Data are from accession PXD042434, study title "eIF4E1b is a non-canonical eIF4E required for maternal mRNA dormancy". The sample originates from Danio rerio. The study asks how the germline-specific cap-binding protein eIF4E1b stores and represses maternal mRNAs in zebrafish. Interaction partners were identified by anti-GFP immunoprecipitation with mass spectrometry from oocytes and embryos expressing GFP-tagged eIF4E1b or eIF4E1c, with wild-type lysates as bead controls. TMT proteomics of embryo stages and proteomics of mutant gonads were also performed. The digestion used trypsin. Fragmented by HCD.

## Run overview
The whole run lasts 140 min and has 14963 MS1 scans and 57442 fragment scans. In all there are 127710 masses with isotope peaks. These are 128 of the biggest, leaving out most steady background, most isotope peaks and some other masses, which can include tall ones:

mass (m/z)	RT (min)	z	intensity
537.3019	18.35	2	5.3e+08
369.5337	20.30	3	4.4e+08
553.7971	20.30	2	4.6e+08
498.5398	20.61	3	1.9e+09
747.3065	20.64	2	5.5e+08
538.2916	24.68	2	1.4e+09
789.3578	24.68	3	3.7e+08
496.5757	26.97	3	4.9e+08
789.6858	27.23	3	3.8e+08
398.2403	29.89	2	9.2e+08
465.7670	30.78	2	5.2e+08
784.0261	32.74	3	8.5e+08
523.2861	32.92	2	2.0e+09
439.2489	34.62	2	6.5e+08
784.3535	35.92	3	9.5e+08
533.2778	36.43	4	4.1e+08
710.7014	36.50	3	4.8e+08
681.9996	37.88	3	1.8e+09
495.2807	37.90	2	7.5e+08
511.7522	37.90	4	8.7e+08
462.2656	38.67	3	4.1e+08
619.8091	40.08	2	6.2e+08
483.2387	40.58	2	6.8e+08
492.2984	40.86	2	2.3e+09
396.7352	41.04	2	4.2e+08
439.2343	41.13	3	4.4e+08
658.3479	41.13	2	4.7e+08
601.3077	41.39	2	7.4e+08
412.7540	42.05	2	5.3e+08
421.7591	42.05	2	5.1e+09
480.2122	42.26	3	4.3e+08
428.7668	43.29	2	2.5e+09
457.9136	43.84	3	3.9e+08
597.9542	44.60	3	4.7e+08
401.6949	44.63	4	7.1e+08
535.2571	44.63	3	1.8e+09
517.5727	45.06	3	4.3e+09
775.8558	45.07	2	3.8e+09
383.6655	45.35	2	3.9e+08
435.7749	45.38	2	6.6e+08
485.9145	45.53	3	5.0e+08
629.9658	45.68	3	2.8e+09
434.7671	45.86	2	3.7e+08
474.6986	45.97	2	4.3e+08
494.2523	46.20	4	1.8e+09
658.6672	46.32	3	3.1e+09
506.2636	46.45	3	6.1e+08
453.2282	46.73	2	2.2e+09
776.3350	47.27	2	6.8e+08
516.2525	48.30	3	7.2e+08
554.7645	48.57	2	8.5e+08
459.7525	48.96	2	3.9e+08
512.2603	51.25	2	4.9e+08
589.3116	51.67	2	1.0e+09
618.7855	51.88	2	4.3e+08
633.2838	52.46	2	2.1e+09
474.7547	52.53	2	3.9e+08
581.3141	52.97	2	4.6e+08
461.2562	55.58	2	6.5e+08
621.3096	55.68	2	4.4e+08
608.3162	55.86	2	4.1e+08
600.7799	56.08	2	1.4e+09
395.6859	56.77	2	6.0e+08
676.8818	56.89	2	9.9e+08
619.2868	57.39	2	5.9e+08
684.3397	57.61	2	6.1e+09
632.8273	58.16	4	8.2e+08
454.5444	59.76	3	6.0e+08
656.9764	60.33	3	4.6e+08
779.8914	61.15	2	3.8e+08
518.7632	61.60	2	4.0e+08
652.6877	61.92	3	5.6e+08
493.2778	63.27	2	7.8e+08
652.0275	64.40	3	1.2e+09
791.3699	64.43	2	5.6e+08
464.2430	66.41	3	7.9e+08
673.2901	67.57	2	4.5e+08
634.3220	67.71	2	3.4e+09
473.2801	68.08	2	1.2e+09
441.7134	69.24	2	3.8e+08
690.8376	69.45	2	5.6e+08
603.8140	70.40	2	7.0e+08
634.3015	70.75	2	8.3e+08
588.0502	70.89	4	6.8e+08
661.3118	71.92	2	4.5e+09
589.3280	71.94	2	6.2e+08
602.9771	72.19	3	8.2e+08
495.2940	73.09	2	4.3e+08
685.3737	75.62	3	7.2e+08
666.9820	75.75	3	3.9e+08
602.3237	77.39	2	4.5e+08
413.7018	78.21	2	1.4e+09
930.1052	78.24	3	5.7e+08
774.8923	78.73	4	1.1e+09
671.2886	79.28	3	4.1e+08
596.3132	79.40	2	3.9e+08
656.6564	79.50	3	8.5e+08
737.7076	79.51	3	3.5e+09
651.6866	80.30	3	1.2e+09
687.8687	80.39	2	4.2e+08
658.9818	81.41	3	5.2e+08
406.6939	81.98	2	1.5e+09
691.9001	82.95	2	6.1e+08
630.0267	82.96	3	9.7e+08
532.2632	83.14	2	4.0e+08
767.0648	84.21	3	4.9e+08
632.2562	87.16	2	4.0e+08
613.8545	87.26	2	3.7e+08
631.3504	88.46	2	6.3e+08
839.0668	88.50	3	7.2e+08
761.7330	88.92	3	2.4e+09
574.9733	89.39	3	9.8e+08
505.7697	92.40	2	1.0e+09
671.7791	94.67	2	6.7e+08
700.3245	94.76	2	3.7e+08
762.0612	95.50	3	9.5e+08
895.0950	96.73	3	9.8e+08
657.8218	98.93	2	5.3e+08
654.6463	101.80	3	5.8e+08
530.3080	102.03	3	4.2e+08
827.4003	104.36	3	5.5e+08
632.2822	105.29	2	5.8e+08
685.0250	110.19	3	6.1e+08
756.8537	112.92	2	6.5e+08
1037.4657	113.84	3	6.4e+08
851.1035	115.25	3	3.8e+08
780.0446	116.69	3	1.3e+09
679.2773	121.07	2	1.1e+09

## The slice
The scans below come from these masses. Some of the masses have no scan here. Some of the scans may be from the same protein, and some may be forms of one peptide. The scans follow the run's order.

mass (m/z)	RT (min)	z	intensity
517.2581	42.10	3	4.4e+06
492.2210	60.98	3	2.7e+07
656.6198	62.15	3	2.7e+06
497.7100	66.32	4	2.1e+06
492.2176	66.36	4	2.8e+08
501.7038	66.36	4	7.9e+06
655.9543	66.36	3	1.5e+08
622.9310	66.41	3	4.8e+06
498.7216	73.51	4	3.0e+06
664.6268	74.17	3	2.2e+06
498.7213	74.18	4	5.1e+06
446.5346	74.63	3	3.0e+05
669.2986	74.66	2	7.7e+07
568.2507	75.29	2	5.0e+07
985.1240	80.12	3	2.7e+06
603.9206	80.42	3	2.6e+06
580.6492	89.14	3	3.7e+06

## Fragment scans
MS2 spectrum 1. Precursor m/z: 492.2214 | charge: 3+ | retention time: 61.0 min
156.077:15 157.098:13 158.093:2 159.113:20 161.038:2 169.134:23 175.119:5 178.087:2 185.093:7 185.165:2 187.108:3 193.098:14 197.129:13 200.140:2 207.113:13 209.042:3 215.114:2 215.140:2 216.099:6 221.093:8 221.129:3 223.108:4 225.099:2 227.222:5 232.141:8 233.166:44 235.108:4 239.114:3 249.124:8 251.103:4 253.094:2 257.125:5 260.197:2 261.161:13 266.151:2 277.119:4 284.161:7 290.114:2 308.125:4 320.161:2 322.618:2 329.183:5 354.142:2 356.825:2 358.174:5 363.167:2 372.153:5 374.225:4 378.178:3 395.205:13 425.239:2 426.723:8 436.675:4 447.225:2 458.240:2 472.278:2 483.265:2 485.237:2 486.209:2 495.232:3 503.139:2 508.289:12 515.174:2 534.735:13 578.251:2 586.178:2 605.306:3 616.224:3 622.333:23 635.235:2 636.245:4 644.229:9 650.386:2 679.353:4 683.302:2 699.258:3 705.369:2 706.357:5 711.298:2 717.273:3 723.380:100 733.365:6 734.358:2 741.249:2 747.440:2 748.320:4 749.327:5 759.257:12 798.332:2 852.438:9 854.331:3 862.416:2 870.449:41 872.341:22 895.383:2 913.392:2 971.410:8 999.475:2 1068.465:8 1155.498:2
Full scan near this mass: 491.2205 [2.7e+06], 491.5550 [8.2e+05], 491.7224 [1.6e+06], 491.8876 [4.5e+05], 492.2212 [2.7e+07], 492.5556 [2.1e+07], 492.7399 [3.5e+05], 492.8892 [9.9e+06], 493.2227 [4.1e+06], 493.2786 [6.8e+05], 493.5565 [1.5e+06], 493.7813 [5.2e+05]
Candidate: VGYSPVLDC[+45.9877]HTTH
Confidence in the match: 90%
Runners-up: none
From: Elongation factor 1-alpha (eef1a1l3, Q7ZWA1)
Matched peaks: 156.08: y1; 257.13: y2; 358.17: y3; 495.23: y4; 644.23: y5; 322.62: y5^2+; 759.26: y6; 872.34: y7; 436.68: y7^2+; 971.41: y8; 486.21: y8^2+; 1068.47: y9; 534.74: y9^2+; 1155.50: y10; 578.25: y10^2+; 157.10: b2; 320.16: b3; 239.11: y2-18; 741.25: y6-18; 854.33: y7-18

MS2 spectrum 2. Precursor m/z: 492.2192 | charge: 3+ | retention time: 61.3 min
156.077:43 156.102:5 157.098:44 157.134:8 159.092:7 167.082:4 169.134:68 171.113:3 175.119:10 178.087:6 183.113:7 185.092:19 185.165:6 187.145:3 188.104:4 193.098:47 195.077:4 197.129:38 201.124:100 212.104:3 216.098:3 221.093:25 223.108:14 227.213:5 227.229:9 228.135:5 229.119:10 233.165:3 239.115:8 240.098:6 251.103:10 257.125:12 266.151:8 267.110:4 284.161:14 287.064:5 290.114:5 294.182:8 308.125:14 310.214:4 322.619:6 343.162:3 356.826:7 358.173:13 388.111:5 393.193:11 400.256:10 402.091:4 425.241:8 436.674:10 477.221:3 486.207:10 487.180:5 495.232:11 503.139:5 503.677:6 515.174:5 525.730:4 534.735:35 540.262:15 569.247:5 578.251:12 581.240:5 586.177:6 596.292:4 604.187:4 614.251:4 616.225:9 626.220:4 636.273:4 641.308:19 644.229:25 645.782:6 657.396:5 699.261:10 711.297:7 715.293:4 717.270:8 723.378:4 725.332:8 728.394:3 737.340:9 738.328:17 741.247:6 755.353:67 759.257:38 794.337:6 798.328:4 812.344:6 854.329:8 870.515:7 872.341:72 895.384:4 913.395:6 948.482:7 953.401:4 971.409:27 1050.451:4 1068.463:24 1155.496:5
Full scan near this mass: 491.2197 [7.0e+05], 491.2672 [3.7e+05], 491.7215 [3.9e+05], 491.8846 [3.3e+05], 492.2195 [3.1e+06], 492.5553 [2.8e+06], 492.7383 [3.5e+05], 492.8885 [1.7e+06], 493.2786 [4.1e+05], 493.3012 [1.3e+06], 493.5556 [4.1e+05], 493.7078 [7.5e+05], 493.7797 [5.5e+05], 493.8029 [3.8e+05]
Same precursor as scan 1 and at about the same time. The peaks in common include that scan's y7, y7^2+, y8, y8^2+, y9, y9^2+, y10 and y10^2+.
Candidate: VGYSPVLDC[+45.9877]HTTH
Confidence in the match: 90%
Runners-up: none
From: Elongation factor 1-alpha (eef1a1l3, Q7ZWA1)
Matched peaks: 156.08: y1; 257.13: y2; 358.17: y3; 495.23: y4; 644.23: y5; 322.62: y5^2+; 759.26: y6; 872.34: y7; 436.67: y7^2+; 971.41: y8; 486.21: y8^2+; 1068.46: y9; 534.74: y9^2+; 1155.50: y10; 578.25: y10^2+; 157.10: b2; 239.12: y2-18; 477.22: y4-18; 626.22: y5-18; 741.25: y6-18; 854.33: y7-18; 953.40: y8-18; 1050.45: y9-18; 525.73: y9-18^2+; 569.25: y10-18^2+; 266.15: internal-SPV-18; 284.16: internal-SPV; 290.11: internal-GYS-18; 308.13: internal-GYS; 310.21: internal-PVL; 388.11: internal-C[+45.9877]HT; 402.09: internal-DC[+45.9877]H; 425.24: internal-PVLD; 503.14: internal-DC[+45.9877]HT; 515.17: internal-LDC[+45.9877]H; 711.30: internal-PVLDC[+45.9877]H

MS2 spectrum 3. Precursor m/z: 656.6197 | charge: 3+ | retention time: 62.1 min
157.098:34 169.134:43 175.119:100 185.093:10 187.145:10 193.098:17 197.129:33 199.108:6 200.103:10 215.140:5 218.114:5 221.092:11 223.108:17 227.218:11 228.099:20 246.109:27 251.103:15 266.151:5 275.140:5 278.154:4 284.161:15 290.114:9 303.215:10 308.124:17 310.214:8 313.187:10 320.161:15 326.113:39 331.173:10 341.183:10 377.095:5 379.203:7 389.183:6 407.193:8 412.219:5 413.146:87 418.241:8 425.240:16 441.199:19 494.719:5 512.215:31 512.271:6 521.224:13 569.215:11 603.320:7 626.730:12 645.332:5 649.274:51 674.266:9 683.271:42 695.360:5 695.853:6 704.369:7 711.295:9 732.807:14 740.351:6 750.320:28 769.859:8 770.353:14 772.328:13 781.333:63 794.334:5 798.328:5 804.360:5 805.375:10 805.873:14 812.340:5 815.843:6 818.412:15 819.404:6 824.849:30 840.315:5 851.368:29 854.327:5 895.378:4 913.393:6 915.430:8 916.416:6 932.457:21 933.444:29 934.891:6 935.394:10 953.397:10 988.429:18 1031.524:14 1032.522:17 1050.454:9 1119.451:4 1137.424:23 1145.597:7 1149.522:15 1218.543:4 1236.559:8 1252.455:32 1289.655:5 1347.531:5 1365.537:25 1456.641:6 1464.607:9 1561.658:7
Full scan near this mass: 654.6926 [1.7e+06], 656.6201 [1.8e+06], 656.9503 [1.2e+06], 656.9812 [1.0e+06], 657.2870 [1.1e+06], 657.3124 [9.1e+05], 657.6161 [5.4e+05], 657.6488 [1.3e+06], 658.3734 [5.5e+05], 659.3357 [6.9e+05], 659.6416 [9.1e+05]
Candidate: VGYSPVLDC[+45.9877]HTTHVSC[+47.9847]R
Confidence in the match: 40%
Runners-up: other, probability 60%
From: Elongation factor 1-alpha (eef1a1l3, Q7ZWA1), if the peptide is right
Matched peaks: 175.12: y1; 326.11: y2; 413.15: y3; 512.22: y4; 649.27: y5; 750.32: y6; 851.37: y7; 988.43: y8; 494.72: y8^2+; 1137.42: y9; 569.22: y9^2+; 1252.46: y10; 626.73: y10^2+; 1365.54: y11; 683.27: y11^2+; 1464.61: y12; 732.81: y12^2+; 1561.66: y13; 781.33: y13^2+; 824.85: y14^2+; 934.89: y16^2+; 157.10: b2; 320.16: b3; 407.19: b4; 603.32: b6; 1456.64: b13; 1347.53: y11-18; 674.27: y11-18^2+; 772.33: y13-18^2+; 815.84: y14-18^2+; 389.18: b4-18; 169.13: internal-PV-28; 185.09: internal-SP; 193.10: internal-GY-28; 197.13: internal-PV; 221.09: internal-GY; 223.11: internal-YS-28; 251.10: internal-YS; 266.15: internal-SPV-18; 284.16: internal-SPV; 290.11: internal-GYS-18; 308.12: internal-GYS; 310.21: internal-PVL; 425.24: internal-PVLD; 711.30: internal-PVLDC[+45.9877]H; 935.39: y16^2+ 13C

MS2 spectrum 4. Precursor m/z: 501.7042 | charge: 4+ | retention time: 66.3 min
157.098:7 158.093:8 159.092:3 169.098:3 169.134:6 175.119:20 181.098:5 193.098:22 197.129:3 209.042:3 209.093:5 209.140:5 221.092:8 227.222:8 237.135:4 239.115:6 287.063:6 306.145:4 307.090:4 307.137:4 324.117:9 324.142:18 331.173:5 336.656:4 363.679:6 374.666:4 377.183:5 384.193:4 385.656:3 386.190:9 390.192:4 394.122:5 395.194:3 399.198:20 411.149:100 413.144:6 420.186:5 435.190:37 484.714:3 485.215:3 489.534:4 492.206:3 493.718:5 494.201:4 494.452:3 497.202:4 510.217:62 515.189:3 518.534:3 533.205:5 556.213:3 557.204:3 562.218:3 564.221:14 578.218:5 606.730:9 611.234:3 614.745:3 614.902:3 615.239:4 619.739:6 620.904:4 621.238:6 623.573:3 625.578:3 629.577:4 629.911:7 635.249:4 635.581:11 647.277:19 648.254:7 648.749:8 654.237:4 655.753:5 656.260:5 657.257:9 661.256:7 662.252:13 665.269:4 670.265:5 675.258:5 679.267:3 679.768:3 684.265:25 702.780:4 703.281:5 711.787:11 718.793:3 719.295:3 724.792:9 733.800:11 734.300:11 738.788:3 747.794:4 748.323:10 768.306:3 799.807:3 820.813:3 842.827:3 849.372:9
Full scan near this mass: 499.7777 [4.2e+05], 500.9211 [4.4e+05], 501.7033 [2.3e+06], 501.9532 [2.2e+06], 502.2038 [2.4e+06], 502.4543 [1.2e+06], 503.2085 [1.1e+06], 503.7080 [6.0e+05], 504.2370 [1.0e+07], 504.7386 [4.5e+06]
Candidate: VGYSPVLDC(+45.99)HTTHVSC(+45.99)R with a calcium ion in place of two protons (+37.947 Da); the site is not settled
Confidence in the match: 40%
Runners-up: other, probability 60%
From: Elongation factor 1-alpha (eef1a1l3, Q7ZWA1), if the peptide is right
Matched peaks: 175.12: y1; 324.12: y2; 411.15: y3; 510.22: y4; 647.28: y5; 324.14: y5^2+; 748.32: y6; 374.67: y6^2+; 849.37: y7; 493.72: y8^2+; 533.21: y13^3+; 842.83: y14^2+; 562.22: y14^3+; 635.58: y16^3+; 157.10: b2; 578.22: b10^2+; 679.27: b12^2+; 747.79: b13^2+; 158.09: y1-17; 307.09: y2-17; 394.12: y3-17; 492.21: y4-18; 484.71: y8-18^2+; 619.74: b11-18^2+; 670.27: b12-18^2+; 738.79: b13-18^2+; 497.20: parent-18^4+; 169.13: internal-PV-28; 193.10: internal-GY-28; 197.13: internal-PV; 209.14: internal-HV-28; 221.09: internal-GY; 237.14: internal-HV; 239.12: internal-HT; 287.06: internal-C[+45.9877]H; 485.22: y8-18^2+ 13C; 679.77: b12^2+ 13C

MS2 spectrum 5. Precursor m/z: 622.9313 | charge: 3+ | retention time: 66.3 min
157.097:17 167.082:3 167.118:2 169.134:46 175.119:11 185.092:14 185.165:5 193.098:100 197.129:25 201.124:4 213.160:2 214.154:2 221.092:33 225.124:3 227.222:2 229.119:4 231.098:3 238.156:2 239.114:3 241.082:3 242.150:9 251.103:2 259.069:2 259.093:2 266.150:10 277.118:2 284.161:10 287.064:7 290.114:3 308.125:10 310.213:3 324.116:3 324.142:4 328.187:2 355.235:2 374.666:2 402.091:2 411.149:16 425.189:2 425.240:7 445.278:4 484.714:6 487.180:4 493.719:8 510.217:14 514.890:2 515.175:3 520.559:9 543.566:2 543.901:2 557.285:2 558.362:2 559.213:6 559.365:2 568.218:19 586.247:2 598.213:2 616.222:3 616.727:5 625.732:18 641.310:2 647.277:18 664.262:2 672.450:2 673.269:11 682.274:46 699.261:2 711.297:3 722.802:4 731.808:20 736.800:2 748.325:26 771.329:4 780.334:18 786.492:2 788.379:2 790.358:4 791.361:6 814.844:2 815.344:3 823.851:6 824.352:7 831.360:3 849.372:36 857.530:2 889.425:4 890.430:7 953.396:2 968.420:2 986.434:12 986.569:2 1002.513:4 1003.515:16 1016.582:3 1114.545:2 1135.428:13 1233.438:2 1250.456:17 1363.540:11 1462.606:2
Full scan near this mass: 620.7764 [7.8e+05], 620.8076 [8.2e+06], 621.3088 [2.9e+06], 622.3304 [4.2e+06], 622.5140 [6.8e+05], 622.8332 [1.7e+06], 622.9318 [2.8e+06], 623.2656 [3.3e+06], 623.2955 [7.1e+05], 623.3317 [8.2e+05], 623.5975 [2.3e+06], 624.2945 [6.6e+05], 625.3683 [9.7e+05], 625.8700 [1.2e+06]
Candidate: GYSPVLDC[+45.9877]HTTHVSC[+45.9877]R
Confidence in the match: 90%
Runners-up: none
From: Elongation factor 1-alpha (eef1a1l3, Q7ZWA1)
Matched peaks: 175.12: y1; 324.12: y2; 411.15: y3; 510.22: y4; 647.28: y5; 324.14: y5^2+; 748.33: y6; 374.67: y6^2+; 849.37: y7; 425.19: y7^2+; 986.43: y8; 493.72: y8^2+; 1135.43: y9; 568.22: y9^2+; 1250.46: y10; 625.73: y10^2+; 1363.54: y11; 682.27: y11^2+; 1462.61: y12; 731.81: y12^2+; 780.33: y13^2+; 520.56: y13^3+; 823.85: y14^2+; 221.09: b2; 308.13: b3; 831.36: y7-18; 968.42: y8-18; 484.71: y8-18^2+; 559.21: y9-18^2+; 1233.44: y10-17; 616.73: y10-18^2+; 673.27: y11-18^2+; 722.80: y12-18^2+; 771.33: y13-18^2+; 814.84: y14-18^2+; 815.34: y14-17^2+; 290.11: b3-18; 193.10: a2; 157.10: internal-SP-28; 167.08: internal-SP-18; 169.13: internal-PV-28; 185.09: internal-SP; 185.17: internal-VL-28; 197.13: internal-PV; 201.12: internal-LD-28; 213.16: internal-VL; 229.12: internal-LD; 239.11: internal-HT; 251.10: internal-YS; 259.07: internal-C[+45.9877]H-28; 266.15: internal-SPV-18; 284.16: internal-SPV; 287.06: internal-C[+45.9877]H; 310.21: internal-PVL; 328.19: internal-VLD; 402.09: internal-DC[+45.9877]H; 425.24: internal-PVLD; 515.18: internal-LDC[+45.9877]H; 711.30: internal-PVLDC[+45.9877]H; 824.35: y14^2+ 13C

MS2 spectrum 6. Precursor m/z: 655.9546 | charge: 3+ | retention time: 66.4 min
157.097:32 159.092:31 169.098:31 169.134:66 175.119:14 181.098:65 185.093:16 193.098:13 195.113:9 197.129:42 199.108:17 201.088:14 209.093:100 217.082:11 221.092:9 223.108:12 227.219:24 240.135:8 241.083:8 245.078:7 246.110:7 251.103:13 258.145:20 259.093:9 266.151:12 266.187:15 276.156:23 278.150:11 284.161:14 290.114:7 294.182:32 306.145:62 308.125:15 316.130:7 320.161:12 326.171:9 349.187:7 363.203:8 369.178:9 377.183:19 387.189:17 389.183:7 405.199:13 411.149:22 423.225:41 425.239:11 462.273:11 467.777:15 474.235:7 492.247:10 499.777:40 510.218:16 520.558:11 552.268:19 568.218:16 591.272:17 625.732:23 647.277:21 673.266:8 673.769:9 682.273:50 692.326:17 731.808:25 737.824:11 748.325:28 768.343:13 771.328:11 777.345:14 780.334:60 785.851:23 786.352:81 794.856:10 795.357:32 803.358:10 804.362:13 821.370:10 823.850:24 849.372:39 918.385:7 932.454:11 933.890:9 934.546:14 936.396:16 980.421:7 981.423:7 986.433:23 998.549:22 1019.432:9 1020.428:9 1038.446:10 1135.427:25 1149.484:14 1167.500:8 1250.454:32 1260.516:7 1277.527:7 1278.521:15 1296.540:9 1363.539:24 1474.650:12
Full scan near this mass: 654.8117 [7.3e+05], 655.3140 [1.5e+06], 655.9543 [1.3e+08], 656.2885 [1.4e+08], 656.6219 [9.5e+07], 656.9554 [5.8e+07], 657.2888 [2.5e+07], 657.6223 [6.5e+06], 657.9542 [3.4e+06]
Relative to scan 5, this peptide measures about 99.07 Da heavier. The peaks in common include that scan's y9^2+, y10, y10^2+, y11, y11^2+, y12^2+, y13^2+ and y14^2+. Moved by the same mass: that scan's b2 to 320.16 (b3 here).
Candidate: VGYSPVLDC[+45.9877]HTTHVSC[+45.9877]R
Confidence in the match: 90%
Runners-up: none
From: Elongation factor 1-alpha (eef1a1l3, Q7ZWA1)
Matched peaks: 175.12: y1; 411.15: y3; 510.22: y4; 647.28: y5; 748.33: y6; 849.37: y7; 986.43: y8; 1135.43: y9; 568.22: y9^2+; 1250.45: y10; 625.73: y10^2+; 1363.54: y11; 682.27: y11^2+; 731.81: y12^2+; 780.33: y13^2+; 823.85: y14^2+; 933.89: y16^2+; 157.10: b2; 320.16: b3; 980.42: b9; 673.27: y11-18^2+; 771.33: y13-18^2+; 389.18: b4-18; 266.15: internal-SPV-18; 284.16: internal-SPV; 290.11: internal-GYS-18; 308.13: internal-GYS; 425.24: internal-PVLD; 673.77: y11-18^2+ 13C; 981.42: b9 13C

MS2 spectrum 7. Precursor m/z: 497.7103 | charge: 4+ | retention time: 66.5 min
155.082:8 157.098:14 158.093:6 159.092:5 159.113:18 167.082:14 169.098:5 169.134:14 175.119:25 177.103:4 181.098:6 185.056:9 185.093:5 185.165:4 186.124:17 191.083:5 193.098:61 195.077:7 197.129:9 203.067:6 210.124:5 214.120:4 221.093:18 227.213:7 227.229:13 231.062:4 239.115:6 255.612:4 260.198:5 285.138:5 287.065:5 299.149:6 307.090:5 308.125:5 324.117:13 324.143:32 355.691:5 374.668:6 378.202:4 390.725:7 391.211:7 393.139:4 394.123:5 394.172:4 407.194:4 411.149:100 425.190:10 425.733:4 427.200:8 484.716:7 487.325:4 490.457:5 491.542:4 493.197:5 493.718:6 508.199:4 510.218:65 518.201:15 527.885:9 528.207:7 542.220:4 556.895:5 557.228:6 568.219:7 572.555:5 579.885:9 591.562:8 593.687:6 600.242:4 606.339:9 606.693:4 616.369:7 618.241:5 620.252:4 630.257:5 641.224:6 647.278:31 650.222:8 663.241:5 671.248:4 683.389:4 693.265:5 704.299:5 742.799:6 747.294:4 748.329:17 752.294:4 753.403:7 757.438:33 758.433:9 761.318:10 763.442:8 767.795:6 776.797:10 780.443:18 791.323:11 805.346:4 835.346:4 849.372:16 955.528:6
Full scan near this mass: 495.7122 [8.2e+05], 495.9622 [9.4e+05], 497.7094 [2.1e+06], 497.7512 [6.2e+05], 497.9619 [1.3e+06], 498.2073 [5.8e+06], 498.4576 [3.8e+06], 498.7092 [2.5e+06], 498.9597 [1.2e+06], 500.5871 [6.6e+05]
Candidate: VGYSPVLDC(+45.99)HTTHVSC(+45.99)R plus a sodium ion in place of a proton (+21.982 Da), site not determined
Confidence in the match: 40%
Runners-up: other, probability 60%
From: Elongation factor 1-alpha (eef1a1l3, Q7ZWA1), if the peptide is right
Matched peaks: 175.12: y1; 324.12: y2; 411.15: y3; 510.22: y4; 255.61: y4^2+; 647.28: y5; 324.14: y5^2+; 748.33: y6; 374.67: y6^2+; 849.37: y7; 425.19: y7^2+; 493.72: y8^2+; 568.22: y9^2+; 693.27: y11^2+; 742.80: y12^2+; 791.32: y13^2+; 527.89: y13^3+; 556.90: y14^3+; 630.26: y16^3+; 157.10: b2; 407.19: b4; 158.09: y1-17; 307.09: y2-17; 393.14: y3-18; 394.12: y3-17; 484.72: y8-18^2+; 167.08: internal-SP-18; 169.13: internal-PV-28; 185.09: internal-SP; 193.10: internal-GY-28; 197.13: internal-PV; 221.09: internal-GY; 239.12: internal-HT; 287.07: internal-C[+45.9877]H; 308.13: internal-GYS; 557.23: y14^3+ 13C

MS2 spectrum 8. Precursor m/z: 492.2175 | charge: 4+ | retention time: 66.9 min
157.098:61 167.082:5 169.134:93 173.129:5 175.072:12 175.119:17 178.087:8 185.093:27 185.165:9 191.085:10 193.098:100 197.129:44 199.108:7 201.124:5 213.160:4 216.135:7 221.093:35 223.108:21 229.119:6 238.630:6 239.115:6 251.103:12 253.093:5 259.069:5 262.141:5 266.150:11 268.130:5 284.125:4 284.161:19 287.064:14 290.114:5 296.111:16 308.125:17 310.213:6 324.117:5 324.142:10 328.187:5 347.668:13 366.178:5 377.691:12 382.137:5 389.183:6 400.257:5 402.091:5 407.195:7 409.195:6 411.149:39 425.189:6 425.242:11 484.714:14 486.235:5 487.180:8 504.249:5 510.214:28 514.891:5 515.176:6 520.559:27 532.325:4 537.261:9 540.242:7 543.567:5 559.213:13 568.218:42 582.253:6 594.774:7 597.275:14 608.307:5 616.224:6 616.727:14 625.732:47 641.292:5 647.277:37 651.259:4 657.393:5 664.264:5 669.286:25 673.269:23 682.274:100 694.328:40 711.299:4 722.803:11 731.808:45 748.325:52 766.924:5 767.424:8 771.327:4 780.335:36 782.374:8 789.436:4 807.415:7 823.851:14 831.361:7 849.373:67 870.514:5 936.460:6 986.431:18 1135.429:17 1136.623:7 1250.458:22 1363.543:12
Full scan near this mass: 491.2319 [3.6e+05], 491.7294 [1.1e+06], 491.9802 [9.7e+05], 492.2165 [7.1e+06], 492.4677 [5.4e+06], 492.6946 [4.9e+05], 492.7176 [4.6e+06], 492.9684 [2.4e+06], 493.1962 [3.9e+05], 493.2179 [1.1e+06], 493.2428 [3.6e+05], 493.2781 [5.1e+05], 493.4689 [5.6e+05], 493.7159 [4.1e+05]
Same neutral mass as scan 6, at another charge and at about the same time. The peaks in common include scan 6's y9^2+, y10, y10^2+, y11, y11^2+, y12^2+, y13^2+ and y14^2+.
Candidate: VGYSPVLDC[+45.9877]HTTHVSC[+45.9877]R
Confidence in the match: 90%
Runners-up: none
From: Elongation factor 1-alpha (eef1a1l3, Q7ZWA1)
Matched peaks: 175.12: y1; 324.12: y2; 411.15: y3; 510.21: y4; 647.28: y5; 324.14: y5^2+; 748.33: y6; 849.37: y7; 425.19: y7^2+; 986.43: y8; 1135.43: y9; 568.22: y9^2+; 1250.46: y10; 625.73: y10^2+; 1363.54: y11; 682.27: y11^2+; 731.81: y12^2+; 780.34: y13^2+; 520.56: y13^3+; 823.85: y14^2+; 157.10: b2; 407.20: b4; 504.25: b5; 831.36: y7-18; 484.71: y8-18^2+; 559.21: y9-18^2+; 616.73: y10-18^2+; 673.27: y11-18^2+; 722.80: y12-18^2+; 771.33: y13-18^2+; 389.18: b4-18; 486.24: b5-18; 167.08: internal-SP-18; 169.13: internal-PV-28; 185.09: internal-SP; 185.17: internal-VL-28; 193.10: internal-GY-28; 197.13: internal-PV; 201.12: internal-LD-28; 213.16: internal-VL; 221.09: internal-GY; 223.11: internal-YS-28; 229.12: internal-LD; 239.12: internal-HT; 251.10: internal-YS; 259.07: internal-C[+45.9877]H-28; 266.15: internal-SPV-18; 284.16: internal-SPV; 287.06: internal-C[+45.9877]H; 290.11: internal-GYS-18; 308.13: internal-GYS; 310.21: internal-PVL; 328.19: internal-VLD; 402.09: internal-DC[+45.9877]H; 425.24: internal-PVLD; 515.18: internal-LDC[+45.9877]H; 711.30: internal-PVLDC[+45.9877]H

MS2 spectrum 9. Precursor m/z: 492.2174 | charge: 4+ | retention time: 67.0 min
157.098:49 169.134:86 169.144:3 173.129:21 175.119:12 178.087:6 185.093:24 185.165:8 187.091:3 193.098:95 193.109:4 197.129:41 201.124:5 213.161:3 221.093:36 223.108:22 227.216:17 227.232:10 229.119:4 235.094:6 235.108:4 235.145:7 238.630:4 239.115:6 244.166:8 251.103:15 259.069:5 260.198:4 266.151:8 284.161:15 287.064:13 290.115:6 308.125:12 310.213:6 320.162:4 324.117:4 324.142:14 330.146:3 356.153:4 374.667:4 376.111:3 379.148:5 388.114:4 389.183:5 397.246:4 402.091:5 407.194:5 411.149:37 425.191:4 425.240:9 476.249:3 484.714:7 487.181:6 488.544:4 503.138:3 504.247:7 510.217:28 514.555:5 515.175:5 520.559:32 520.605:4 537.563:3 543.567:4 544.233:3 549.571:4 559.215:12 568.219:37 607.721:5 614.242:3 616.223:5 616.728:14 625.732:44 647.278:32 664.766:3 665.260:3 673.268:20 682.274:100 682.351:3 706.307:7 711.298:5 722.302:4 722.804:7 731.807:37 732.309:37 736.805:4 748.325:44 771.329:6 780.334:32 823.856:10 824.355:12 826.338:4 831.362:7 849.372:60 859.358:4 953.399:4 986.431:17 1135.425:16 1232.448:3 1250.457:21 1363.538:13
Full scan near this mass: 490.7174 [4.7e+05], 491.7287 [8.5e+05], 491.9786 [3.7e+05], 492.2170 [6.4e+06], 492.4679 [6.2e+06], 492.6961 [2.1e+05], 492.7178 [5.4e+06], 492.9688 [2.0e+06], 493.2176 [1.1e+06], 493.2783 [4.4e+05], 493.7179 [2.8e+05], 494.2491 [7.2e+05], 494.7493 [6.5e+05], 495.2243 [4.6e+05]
Same precursor as scan 8 and at about the same time. Recurring here: scan 8's y10, y10^2+, y11, y11^2+, y12^2+, y13^2+, y13^3+ and y14^2+.
Candidate: VGYSPVLDC[+45.9877]HTTHVSC[+45.9877]R
Confidence in the match: 90%
Runners-up: none
From: Elongation factor 1-alpha (eef1a1l3, Q7ZWA1)
Matched peaks: 175.12: y1; 324.12: y2; 411.15: y3; 510.22: y4; 647.28: y5; 324.14: y5^2+; 748.33: y6; 374.67: y6^2+; 849.37: y7; 425.19: y7^2+; 986.43: y8; 1135.43: y9; 568.22: y9^2+; 379.15: y9^3+; 1250.46: y10; 625.73: y10^2+; 1363.54: y11; 682.27: y11^2+; 731.81: y12^2+; 780.33: y13^2+; 520.56: y13^3+; 823.86: y14^2+; 549.57: y14^3+; 157.10: b2; 320.16: b3; 407.19: b4; 504.25: b5; 831.36: y7-18; 484.71: y8-18^2+; 559.22: y9-18^2+; 1232.45: y10-18; 616.73: y10-18^2+; 673.27: y11-18^2+; 722.80: y12-18^2+; 771.33: y13-18^2+; 389.18: b4-18; 476.25: a5; 169.13: internal-PV-28; 185.09: internal-SP; 185.17: internal-VL-28; 193.10: internal-GY-28; 197.13: internal-PV; 201.12: internal-LD-28; 213.16: internal-VL; 221.09: internal-GY; 223.11: internal-YS-28; 229.12: internal-LD; 239.12: internal-HT; 251.10: internal-YS; 259.07: internal-C[+45.9877]H-28; 266.15: internal-SPV-18; 284.16: internal-SPV; 287.06: internal-C[+45.9877]H; 290.12: internal-GYS-18; 308.13: internal-GYS; 310.21: internal-PVL; 388.11: internal-C[+45.9877]HT; 397.25: internal-SPVL; 402.09: internal-DC[+45.9877]H; 425.24: internal-PVLD; 503.14: internal-DC[+45.9877]HT; 515.18: internal-LDC[+45.9877]H; 711.30: internal-PVLDC[+45.9877]H; 732.31: y12^2+ 13C; 824.36: y14^2+ 13C

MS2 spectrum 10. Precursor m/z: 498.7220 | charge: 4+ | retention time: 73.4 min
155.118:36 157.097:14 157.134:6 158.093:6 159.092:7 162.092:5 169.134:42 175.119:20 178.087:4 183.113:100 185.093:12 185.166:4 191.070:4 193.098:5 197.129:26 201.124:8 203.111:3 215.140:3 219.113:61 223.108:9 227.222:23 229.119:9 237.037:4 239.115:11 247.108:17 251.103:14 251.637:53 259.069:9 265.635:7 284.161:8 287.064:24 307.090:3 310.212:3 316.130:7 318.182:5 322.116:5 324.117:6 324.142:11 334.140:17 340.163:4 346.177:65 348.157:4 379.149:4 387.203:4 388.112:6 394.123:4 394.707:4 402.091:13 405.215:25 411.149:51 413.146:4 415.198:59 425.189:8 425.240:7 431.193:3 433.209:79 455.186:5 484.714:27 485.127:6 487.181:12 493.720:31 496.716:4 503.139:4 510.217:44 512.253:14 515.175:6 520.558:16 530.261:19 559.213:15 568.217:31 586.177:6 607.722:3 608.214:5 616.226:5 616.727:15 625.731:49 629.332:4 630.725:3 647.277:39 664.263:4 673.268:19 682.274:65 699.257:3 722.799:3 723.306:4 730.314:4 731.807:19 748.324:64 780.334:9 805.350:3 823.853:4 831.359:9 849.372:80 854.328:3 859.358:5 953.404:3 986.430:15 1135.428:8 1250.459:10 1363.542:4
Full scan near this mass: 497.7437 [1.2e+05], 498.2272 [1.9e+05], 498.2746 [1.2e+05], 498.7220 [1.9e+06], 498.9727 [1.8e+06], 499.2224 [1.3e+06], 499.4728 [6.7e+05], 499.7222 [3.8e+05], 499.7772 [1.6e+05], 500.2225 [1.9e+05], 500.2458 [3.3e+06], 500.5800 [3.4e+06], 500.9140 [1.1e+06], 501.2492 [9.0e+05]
Candidate: [+26.0157]-VGYSPVLDC[+45.9877]HTTHVSC[+45.9877]R
Confidence in the match: 40%
Runners-up: other, probability 60%
From: Elongation factor 1-alpha (eef1a1l3, Q7ZWA1), if the peptide is right
Matched peaks: 175.12: y1; 324.12: y2; 411.15: y3; 510.22: y4; 647.28: y5; 324.14: y5^2+; 748.32: y6; 849.37: y7; 425.19: y7^2+; 986.43: y8; 493.72: y8^2+; 1135.43: y9; 568.22: y9^2+; 379.15: y9^3+; 1250.46: y10; 625.73: y10^2+; 1363.54: y11; 682.27: y11^2+; 455.19: y11^3+; 731.81: y12^2+; 780.33: y13^2+; 520.56: y13^3+; 823.85: y14^2+; 183.11: b2; 346.18: b3; 433.21: b4; 530.26: b5; 629.33: b6; 158.09: y1-17; 307.09: y2-17; 394.12: y3-17; 730.31: y6-18; 831.36: y7-18; 484.71: y8-18^2+; 559.21: y9-18^2+; 616.73: y10-18^2+; 673.27: y11-18^2+; 722.80: y12-18^2+; 415.20: b4-18; 512.25: b5-18; 155.12: a2; 318.18: a3; 405.22: a4; 157.10: internal-SP-28; 169.13: internal-PV-28; 185.09: internal-SP; 197.13: internal-PV; 201.12: internal-LD-28; 223.11: internal-YS-28; 229.12: internal-LD; 237.04: internal-SC[+45.9877]; 239.12: internal-HT; 251.10: internal-YS; 259.07: internal-C[+45.9877]H-28; 284.16: internal-SPV; 287.06: internal-C[+45.9877]H; 310.21: internal-PVL; 340.16: internal-HTT; 348.16: internal-YSP; 388.11: internal-C[+45.9877]HT; 402.09: internal-DC[+45.9877]H; 425.24: internal-PVLD; 503.14: internal-DC[+45.9877]HT; 515.18: internal-LDC[+45.9877]H; 723.31: y12-18^2+ 13C

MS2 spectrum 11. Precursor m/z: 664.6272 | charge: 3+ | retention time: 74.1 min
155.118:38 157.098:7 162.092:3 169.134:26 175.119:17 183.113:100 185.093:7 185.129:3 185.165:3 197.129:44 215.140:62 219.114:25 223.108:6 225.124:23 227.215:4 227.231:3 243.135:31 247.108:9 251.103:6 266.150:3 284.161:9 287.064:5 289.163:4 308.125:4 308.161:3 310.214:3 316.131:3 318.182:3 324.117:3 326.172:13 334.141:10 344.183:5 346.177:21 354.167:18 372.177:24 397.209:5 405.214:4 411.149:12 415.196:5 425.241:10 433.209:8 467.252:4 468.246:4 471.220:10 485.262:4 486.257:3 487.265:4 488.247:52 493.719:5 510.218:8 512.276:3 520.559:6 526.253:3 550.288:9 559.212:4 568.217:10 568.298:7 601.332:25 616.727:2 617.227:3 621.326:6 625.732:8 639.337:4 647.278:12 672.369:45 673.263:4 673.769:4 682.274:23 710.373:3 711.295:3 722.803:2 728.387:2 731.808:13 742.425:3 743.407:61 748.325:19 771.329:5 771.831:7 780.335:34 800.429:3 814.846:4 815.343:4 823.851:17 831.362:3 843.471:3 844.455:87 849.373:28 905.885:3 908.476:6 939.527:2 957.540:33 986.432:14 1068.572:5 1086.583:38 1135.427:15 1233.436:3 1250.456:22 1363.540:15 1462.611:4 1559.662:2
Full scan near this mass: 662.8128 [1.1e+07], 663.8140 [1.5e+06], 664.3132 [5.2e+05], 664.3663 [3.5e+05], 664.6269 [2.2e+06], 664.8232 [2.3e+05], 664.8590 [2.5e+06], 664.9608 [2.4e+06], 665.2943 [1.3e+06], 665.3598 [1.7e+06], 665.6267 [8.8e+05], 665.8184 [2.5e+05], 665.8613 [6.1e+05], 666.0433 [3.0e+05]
Candidate: [+26.0157]-VGYSPVLDC[+45.9877]HTTHVSC[+45.9877]R
Confidence in the match: 35%
Runners-up: other, probability 65%
From: Elongation factor 1-alpha (eef1a1l3, Q7ZWA1), if the peptide is right
Matched peaks: 175.12: y1; 324.12: y2; 411.15: y3; 510.22: y4; 647.28: y5; 748.33: y6; 849.37: y7; 986.43: y8; 493.72: y8^2+; 1135.43: y9; 568.22: y9^2+; 1250.46: y10; 625.73: y10^2+; 1363.54: y11; 682.27: y11^2+; 1462.61: y12; 731.81: y12^2+; 1559.66: y13; 780.34: y13^2+; 823.85: y14^2+; 183.11: b2; 346.18: b3; 433.21: b4; 831.36: y7-18; 559.21: y9-18^2+; 1233.44: y10-17; 616.73: y10-18^2+; 673.26: y11-18^2+; 722.80: y12-18^2+; 771.33: y13-18^2+; 814.85: y14-18^2+; 815.34: y14-17^2+; 415.20: b4-18; 155.12: a2; 318.18: a3; 405.21: a4; 266.15: internal-SPV-18; 284.16: internal-SPV; 308.13: internal-GYS; 310.21: internal-PVL; 425.24: internal-PVLD; 711.30: internal-PVLDC[+45.9877]H; 617.23: y10-18^2+ 13C; 673.77: y11-18^2+ 13C; 771.83: y13-18^2+ 13C

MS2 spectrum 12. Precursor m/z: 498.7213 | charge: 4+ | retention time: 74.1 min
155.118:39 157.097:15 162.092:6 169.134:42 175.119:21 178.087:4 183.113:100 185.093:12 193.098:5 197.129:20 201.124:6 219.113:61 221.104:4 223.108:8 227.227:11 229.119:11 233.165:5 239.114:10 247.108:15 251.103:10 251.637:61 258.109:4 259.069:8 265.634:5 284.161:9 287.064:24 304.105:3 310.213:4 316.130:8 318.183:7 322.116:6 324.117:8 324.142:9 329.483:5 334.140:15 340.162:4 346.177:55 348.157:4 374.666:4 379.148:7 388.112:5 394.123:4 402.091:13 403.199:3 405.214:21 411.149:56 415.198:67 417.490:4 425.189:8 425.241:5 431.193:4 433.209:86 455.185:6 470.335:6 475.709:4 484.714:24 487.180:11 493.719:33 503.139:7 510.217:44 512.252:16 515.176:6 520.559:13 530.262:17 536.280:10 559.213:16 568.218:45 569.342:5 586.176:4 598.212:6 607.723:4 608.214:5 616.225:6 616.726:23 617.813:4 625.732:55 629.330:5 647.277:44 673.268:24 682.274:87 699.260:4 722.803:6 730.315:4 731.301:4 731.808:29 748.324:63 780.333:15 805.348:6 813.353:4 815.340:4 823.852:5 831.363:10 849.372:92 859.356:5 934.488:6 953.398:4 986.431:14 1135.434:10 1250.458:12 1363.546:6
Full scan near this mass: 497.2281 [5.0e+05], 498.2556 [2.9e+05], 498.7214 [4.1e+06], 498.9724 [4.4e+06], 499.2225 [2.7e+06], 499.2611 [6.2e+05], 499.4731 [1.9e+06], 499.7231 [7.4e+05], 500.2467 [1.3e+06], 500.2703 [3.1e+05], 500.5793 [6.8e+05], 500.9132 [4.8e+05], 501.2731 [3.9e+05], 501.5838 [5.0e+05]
Candidate: [+26.0157]-VGYSPVLDC[+45.9877]HTTHVSC[+45.9877]R
Confidence in the match: 35%
Runners-up: other, probability 65%
From: Elongation factor 1-alpha (eef1a1l3, Q7ZWA1), if the peptide is right
Matched peaks: 175.12: y1; 324.12: y2; 411.15: y3; 510.22: y4; 647.28: y5; 324.14: y5^2+; 748.32: y6; 374.67: y6^2+; 849.37: y7; 425.19: y7^2+; 986.43: y8; 493.72: y8^2+; 329.48: y8^3+; 1135.43: y9; 568.22: y9^2+; 379.15: y9^3+; 1250.46: y10; 625.73: y10^2+; 417.49: y10^3+; 1363.55: y11; 682.27: y11^2+; 455.19: y11^3+; 731.81: y12^2+; 780.33: y13^2+; 520.56: y13^3+; 823.85: y14^2+; 183.11: b2; 346.18: b3; 433.21: b4; 530.26: b5; 629.33: b6; 394.12: y3-17; 730.32: y6-18; 731.30: y6-17; 831.36: y7-18; 484.71: y8-18^2+; 559.21: y9-18^2+; 616.73: y10-18^2+; 673.27: y11-18^2+; 722.80: y12-18^2+; 815.34: y14-17^2+; 415.20: b4-18; 512.25: b5-18; 155.12: a2; 318.18: a3; 405.21: a4; 157.10: internal-SP-28; 169.13: internal-PV-28; 185.09: internal-SP; 197.13: internal-PV; 201.12: internal-LD-28; 221.10: internal-HT-18; 223.11: internal-YS-28; 229.12: internal-LD; 239.11: internal-HT; 251.10: internal-YS; 259.07: internal-C[+45.9877]H-28; 284.16: internal-SPV; 287.06: internal-C[+45.9877]H; 310.21: internal-PVL; 340.16: internal-HTT; 348.16: internal-YSP; 388.11: internal-C[+45.9877]HT; 402.09: internal-DC[+45.9877]H; 425.24: internal-PVLD; 503.14: internal-DC[+45.9877]HT; 515.18: internal-LDC[+45.9877]H

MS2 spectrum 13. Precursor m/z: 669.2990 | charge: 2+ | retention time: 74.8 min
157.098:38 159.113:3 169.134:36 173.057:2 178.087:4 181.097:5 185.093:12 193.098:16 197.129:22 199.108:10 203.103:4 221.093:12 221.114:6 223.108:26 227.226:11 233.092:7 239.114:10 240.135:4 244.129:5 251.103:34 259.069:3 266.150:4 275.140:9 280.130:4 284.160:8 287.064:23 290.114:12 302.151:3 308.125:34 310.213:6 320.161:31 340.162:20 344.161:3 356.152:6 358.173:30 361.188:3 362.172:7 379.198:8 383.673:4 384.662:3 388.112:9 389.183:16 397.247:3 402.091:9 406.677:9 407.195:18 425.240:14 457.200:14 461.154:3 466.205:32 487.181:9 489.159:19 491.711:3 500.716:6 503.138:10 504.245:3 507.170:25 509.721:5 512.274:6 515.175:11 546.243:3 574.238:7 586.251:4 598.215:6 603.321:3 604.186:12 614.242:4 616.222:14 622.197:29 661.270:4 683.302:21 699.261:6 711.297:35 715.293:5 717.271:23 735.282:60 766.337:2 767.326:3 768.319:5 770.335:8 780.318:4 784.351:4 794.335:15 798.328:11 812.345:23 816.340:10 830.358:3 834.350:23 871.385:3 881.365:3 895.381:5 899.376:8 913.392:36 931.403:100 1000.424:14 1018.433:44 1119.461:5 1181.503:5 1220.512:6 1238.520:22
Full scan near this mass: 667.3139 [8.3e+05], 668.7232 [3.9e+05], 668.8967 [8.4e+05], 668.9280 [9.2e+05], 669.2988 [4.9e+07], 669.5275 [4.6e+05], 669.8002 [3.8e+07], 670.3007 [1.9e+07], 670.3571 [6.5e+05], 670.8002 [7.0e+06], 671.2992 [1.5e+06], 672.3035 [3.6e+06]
Compared with scan 2, the neutral mass is about 137.05 Da lighter. Recurring here: that scan's b2. Moved by the same mass: that scan's y3 to 221.11 (y2 here), y4 to 358.17 (y3 here), y5 to 507.17 (y4 here), y6 to 622.20 (y5 here), y7 to 735.28 (y6 here).
Candidate: VGYSPVLDC[+45.9877]HTT
Confidence in the match: 90%
Runners-up: none
From: Elongation factor 1-alpha (eef1a1l3, Q7ZWA1)
Matched peaks: 221.11: y2; 358.17: y3; 507.17: y4; 622.20: y5; 735.28: y6; 834.35: y7; 931.40: y8; 466.21: y8^2+; 1018.43: y9; 509.72: y9^2+; 1181.50: y10; 1238.52: y11; 157.10: b2; 320.16: b3; 407.20: b4; 504.25: b5; 603.32: b6; 203.10: y2-18; 340.16: y3-18; 489.16: y4-18; 604.19: y5-18; 717.27: y6-18; 816.34: y7-18; 913.39: y8-18; 457.20: y8-18^2+; 1000.42: y9-18; 500.72: y9-18^2+; 1220.51: y11-18; 302.15: b3-18; 389.18: b4-18; 379.20: a4; 169.13: internal-PV-28; 185.09: internal-SP; 193.10: internal-GY-28; 197.13: internal-PV; 221.09: internal-GY; 223.11: internal-YS-28; 233.09: internal-YS-18; 239.11: internal-HT; 251.10: internal-YS; 259.07: internal-C[+45.9877]H-28; 266.15: internal-SPV-18; 284.16: internal-SPV; 287.06: internal-C[+45.9877]H; 290.11: internal-GYS-18; 308.13: internal-GYS; 310.21: internal-PVL; 388.11: internal-C[+45.9877]HT; 397.25: internal-SPVL; 402.09: internal-DC[+45.9877]H; 425.24: internal-PVLD; 503.14: internal-DC[+45.9877]HT; 515.18: internal-LDC[+45.9877]H; 574.24: internal-PVLDC[+45.9877]; 711.30: internal-PVLDC[+45.9877]H

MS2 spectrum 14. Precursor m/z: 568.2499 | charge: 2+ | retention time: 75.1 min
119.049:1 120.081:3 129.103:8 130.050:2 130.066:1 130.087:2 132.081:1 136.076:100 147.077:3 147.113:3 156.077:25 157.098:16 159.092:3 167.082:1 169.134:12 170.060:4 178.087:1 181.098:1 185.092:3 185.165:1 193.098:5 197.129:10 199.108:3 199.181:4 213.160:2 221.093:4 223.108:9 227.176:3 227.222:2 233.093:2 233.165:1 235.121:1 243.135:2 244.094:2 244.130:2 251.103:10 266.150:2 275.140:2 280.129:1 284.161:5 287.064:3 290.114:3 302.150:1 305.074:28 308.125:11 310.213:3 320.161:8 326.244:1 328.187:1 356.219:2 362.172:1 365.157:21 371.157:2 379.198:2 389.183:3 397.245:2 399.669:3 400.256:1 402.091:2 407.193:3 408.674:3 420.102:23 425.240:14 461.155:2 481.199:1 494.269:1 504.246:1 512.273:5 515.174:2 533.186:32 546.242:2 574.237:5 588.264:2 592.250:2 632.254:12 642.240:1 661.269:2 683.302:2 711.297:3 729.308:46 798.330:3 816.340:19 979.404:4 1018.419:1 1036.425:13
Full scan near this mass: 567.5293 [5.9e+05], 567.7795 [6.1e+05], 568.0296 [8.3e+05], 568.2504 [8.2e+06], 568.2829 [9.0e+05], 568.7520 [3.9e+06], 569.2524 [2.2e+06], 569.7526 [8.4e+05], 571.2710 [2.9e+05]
Relative to scan 13, this peptide measures about 202.10 Da lighter. The peaks in common include scan 13's b2, b3, b4 and b5. Moved by the same mass: scan 13's y3 to 156.08 (y1 here), y4 to 305.07 (y2 here), y5 to 420.10 (y3 here), y6 to 533.19 (y4 here), y7 to 632.25 (y5 here).
Candidate: VGYSPVLDC[+45.9877]H
Confidence in the match: 90%
Runners-up: none
From: Elongation factor 1-alpha (eef1a1l3, Q7ZWA1)
Matched peaks: 156.08: y1; 305.07: y2; 420.10: y3; 533.19: y4; 632.25: y5; 729.31: y6; 365.16: y6^2+; 816.34: y7; 408.67: y7^2+; 979.40: y8; 1036.43: y9; 157.10: b2; 320.16: b3; 407.19: b4; 504.25: b5; 287.06: y2-18; 402.09: y3-18; 515.17: y4-18; 711.30: y6-18; 798.33: y7-18; 399.67: y7-18^2+; 481.20: y8-18^2+; 1018.42: y9-18; 302.15: b3-18; 389.18: b4-18; 129.10: a2; 379.20: a4; 167.08: internal-SP-18; 169.13: internal-PV-28; 185.09: internal-SP; 185.17: internal-VL-28; 193.10: internal-GY-28; 197.13: internal-PV; 213.16: internal-VL; 221.09: internal-GY; 223.11: internal-YS-28; 233.09: internal-YS-18; 251.10: internal-YS; 266.15: internal-SPV-18; 284.16: internal-SPV; 290.11: internal-GYS-18; 308.13: internal-GYS; 310.21: internal-PVL; 328.19: internal-VLD; 397.25: internal-SPVL; 425.24: internal-PVLD; 574.24: internal-PVLDC[+45.9877]; 136.08: imm. Y

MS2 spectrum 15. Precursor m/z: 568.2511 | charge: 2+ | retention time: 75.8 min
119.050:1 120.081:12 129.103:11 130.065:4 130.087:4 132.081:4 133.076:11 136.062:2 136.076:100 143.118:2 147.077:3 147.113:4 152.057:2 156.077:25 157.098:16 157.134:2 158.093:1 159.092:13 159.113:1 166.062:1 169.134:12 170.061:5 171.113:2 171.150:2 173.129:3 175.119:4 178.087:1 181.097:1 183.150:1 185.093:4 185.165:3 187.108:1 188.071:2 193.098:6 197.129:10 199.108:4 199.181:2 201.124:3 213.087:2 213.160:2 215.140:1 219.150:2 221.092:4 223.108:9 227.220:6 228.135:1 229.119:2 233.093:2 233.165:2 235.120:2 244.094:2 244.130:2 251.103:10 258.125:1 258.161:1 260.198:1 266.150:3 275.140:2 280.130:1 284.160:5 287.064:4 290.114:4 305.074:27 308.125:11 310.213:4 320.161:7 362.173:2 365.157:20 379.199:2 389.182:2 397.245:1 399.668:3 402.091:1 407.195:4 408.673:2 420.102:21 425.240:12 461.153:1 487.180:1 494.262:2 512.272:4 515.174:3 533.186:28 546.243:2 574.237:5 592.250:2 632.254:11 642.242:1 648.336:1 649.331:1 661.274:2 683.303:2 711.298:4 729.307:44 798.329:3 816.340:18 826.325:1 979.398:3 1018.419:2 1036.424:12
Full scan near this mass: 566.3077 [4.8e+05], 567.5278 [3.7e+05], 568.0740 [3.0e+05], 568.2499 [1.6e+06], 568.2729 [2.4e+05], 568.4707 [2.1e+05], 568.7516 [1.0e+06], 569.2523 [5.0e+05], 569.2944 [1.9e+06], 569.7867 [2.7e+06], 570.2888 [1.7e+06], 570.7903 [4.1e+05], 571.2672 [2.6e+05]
The same precursor as scan 14. Recurring here: scan 14's y4, y5, y6, y6^2+, y7, y7^2+, y8 and y9.
Candidate: VGYSPVLDC[+45.9877]H
Confidence in the match: 90%
Runners-up: none
From: Elongation factor 1-alpha (eef1a1l3, Q7ZWA1)
Matched peaks: 156.08: y1; 305.07: y2; 420.10: y3; 533.19: y4; 632.25: y5; 729.31: y6; 365.16: y6^2+; 816.34: y7; 408.67: y7^2+; 979.40: y8; 1036.42: y9; 157.10: b2; 320.16: b3; 407.20: b4; 287.06: y2-18; 402.09: y3-18; 515.17: y4-18; 711.30: y6-18; 798.33: y7-18; 399.67: y7-18^2+; 1018.42: y9-18; 389.18: b4-18; 129.10: a2; 379.20: a4; 169.13: internal-PV-28; 185.09: internal-SP; 185.17: internal-VL-28; 193.10: internal-GY-28; 197.13: internal-PV; 201.12: internal-LD-28; 213.16: internal-VL; 221.09: internal-GY; 223.11: internal-YS-28; 229.12: internal-LD; 233.09: internal-YS-18; 251.10: internal-YS; 266.15: internal-SPV-18; 284.16: internal-SPV; 290.11: internal-GYS-18; 308.13: internal-GYS; 310.21: internal-PVL; 397.25: internal-SPVL; 425.24: internal-PVLD; 574.24: internal-PVLDC[+45.9877]; 136.08: imm. Y

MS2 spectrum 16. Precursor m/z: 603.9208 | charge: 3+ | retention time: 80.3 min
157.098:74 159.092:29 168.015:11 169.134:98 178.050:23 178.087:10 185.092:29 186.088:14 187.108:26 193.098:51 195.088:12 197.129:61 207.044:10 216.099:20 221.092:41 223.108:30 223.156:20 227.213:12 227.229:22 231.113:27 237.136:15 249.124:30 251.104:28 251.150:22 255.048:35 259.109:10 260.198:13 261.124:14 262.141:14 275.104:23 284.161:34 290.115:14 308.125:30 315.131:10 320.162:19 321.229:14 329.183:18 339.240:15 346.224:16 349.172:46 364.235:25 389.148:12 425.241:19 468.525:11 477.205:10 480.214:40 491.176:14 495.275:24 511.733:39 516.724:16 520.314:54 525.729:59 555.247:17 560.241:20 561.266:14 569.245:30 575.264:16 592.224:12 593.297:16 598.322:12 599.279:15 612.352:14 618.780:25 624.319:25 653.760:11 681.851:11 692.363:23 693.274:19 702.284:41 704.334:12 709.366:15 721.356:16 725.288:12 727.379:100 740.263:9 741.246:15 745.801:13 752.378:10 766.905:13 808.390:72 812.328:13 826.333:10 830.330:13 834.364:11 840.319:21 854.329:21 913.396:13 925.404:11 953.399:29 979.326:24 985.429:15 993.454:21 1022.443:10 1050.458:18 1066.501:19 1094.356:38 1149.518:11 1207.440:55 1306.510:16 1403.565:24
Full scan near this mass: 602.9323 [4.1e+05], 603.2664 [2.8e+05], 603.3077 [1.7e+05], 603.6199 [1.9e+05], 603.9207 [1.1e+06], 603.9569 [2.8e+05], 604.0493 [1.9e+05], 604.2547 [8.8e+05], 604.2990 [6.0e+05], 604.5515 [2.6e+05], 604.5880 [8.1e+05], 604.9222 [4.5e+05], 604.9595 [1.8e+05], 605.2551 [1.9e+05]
Compared with scan 9, the neutral mass is about 156.10 Da lighter. Shared peaks include that scan's b2 and b3. Shifted by that mass: that scan's y2 to 168.02 (y1 here), y3 to 255.05 (y2 here), y5 to 491.18 (y4 here), y6 to 592.22 (y5 here), y7 to 693.27 (y6 here).
Candidate: VGYSPVLDC[+45.9877]HTTHVSC[+45.9877]
Confidence in the match: 90%
Runners-up: none
From: Elongation factor 1-alpha (eef1a1l3, Q7ZWA1)
Matched peaks: 168.02: y1; 255.05: y2; 491.18: y4; 592.22: y5; 693.27: y6; 830.33: y7; 979.33: y8; 1094.36: y9; 1207.44: y10; 1306.51: y11; 653.76: y11^2+; 1403.57: y12; 702.28: y12^2+; 745.80: y13^2+; 157.10: b2; 320.16: b3; 812.33: y7-18

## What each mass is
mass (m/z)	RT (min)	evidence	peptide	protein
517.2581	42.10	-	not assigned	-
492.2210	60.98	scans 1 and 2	VGYSPVLDC[+45.9877]HTTH	eef1a1l3
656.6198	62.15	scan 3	VGYSPVLDC[+45.9877]HTTHVSC[+47.9847]R (only a guess)	eef1a1l3, if the peptide is right
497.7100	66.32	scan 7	VGYSPVLDC(+45.99)HTTHVSC(+45.99)R, carrying a sodium ion in place of a proton (+21.982 Da) at an undetermined site (only a guess)	eef1a1l3, if the peptide is right
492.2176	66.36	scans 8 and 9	VGYSPVLDC[+45.9877]HTTHVSC[+45.9877]R	eef1a1l3
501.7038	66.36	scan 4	VGYSPVLDC(+45.99)HTTHVSC(+45.99)R, carrying a calcium ion in place of two protons (+37.947 Da) at an undetermined site (only a guess)	eef1a1l3, if the peptide is right
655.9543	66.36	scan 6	VGYSPVLDC[+45.9877]HTTHVSC[+45.9877]R	eef1a1l3
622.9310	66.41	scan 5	GYSPVLDC[+45.9877]HTTHVSC[+45.9877]R	eef1a1l3
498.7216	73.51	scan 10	[+26.0157]-VGYSPVLDC[+45.9877]HTTHVSC[+45.9877]R (only a guess)	eef1a1l3, if the peptide is right
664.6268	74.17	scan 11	[+26.0157]-VGYSPVLDC[+45.9877]HTTHVSC[+45.9877]R (only a guess)	eef1a1l3, if the peptide is right
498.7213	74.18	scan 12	[+26.0157]-VGYSPVLDC[+45.9877]HTTHVSC[+45.9877]R (only a guess)	eef1a1l3, if the peptide is right
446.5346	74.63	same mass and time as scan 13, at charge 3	VGYSPVLDC[+45.9877]HTT	eef1a1l3
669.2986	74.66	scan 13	VGYSPVLDC[+45.9877]HTT	eef1a1l3
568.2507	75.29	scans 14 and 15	VGYSPVLDC[+45.9877]H	eef1a1l3
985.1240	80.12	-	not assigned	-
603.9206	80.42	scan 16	VGYSPVLDC[+45.9877]HTTHVSC[+45.9877]	eef1a1l3
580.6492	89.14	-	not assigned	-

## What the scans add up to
- Scans 1, 2, 5, 6, 8, 9, 13, 14, 15 and 16: 6 peptides of Elongation factor 1-alpha (eef1a1l3, Q7ZWA1). These scans cover residues 380-396 of its 483 residues. Scans 3, 4, 7, 10, 11 and 12 may belong here too.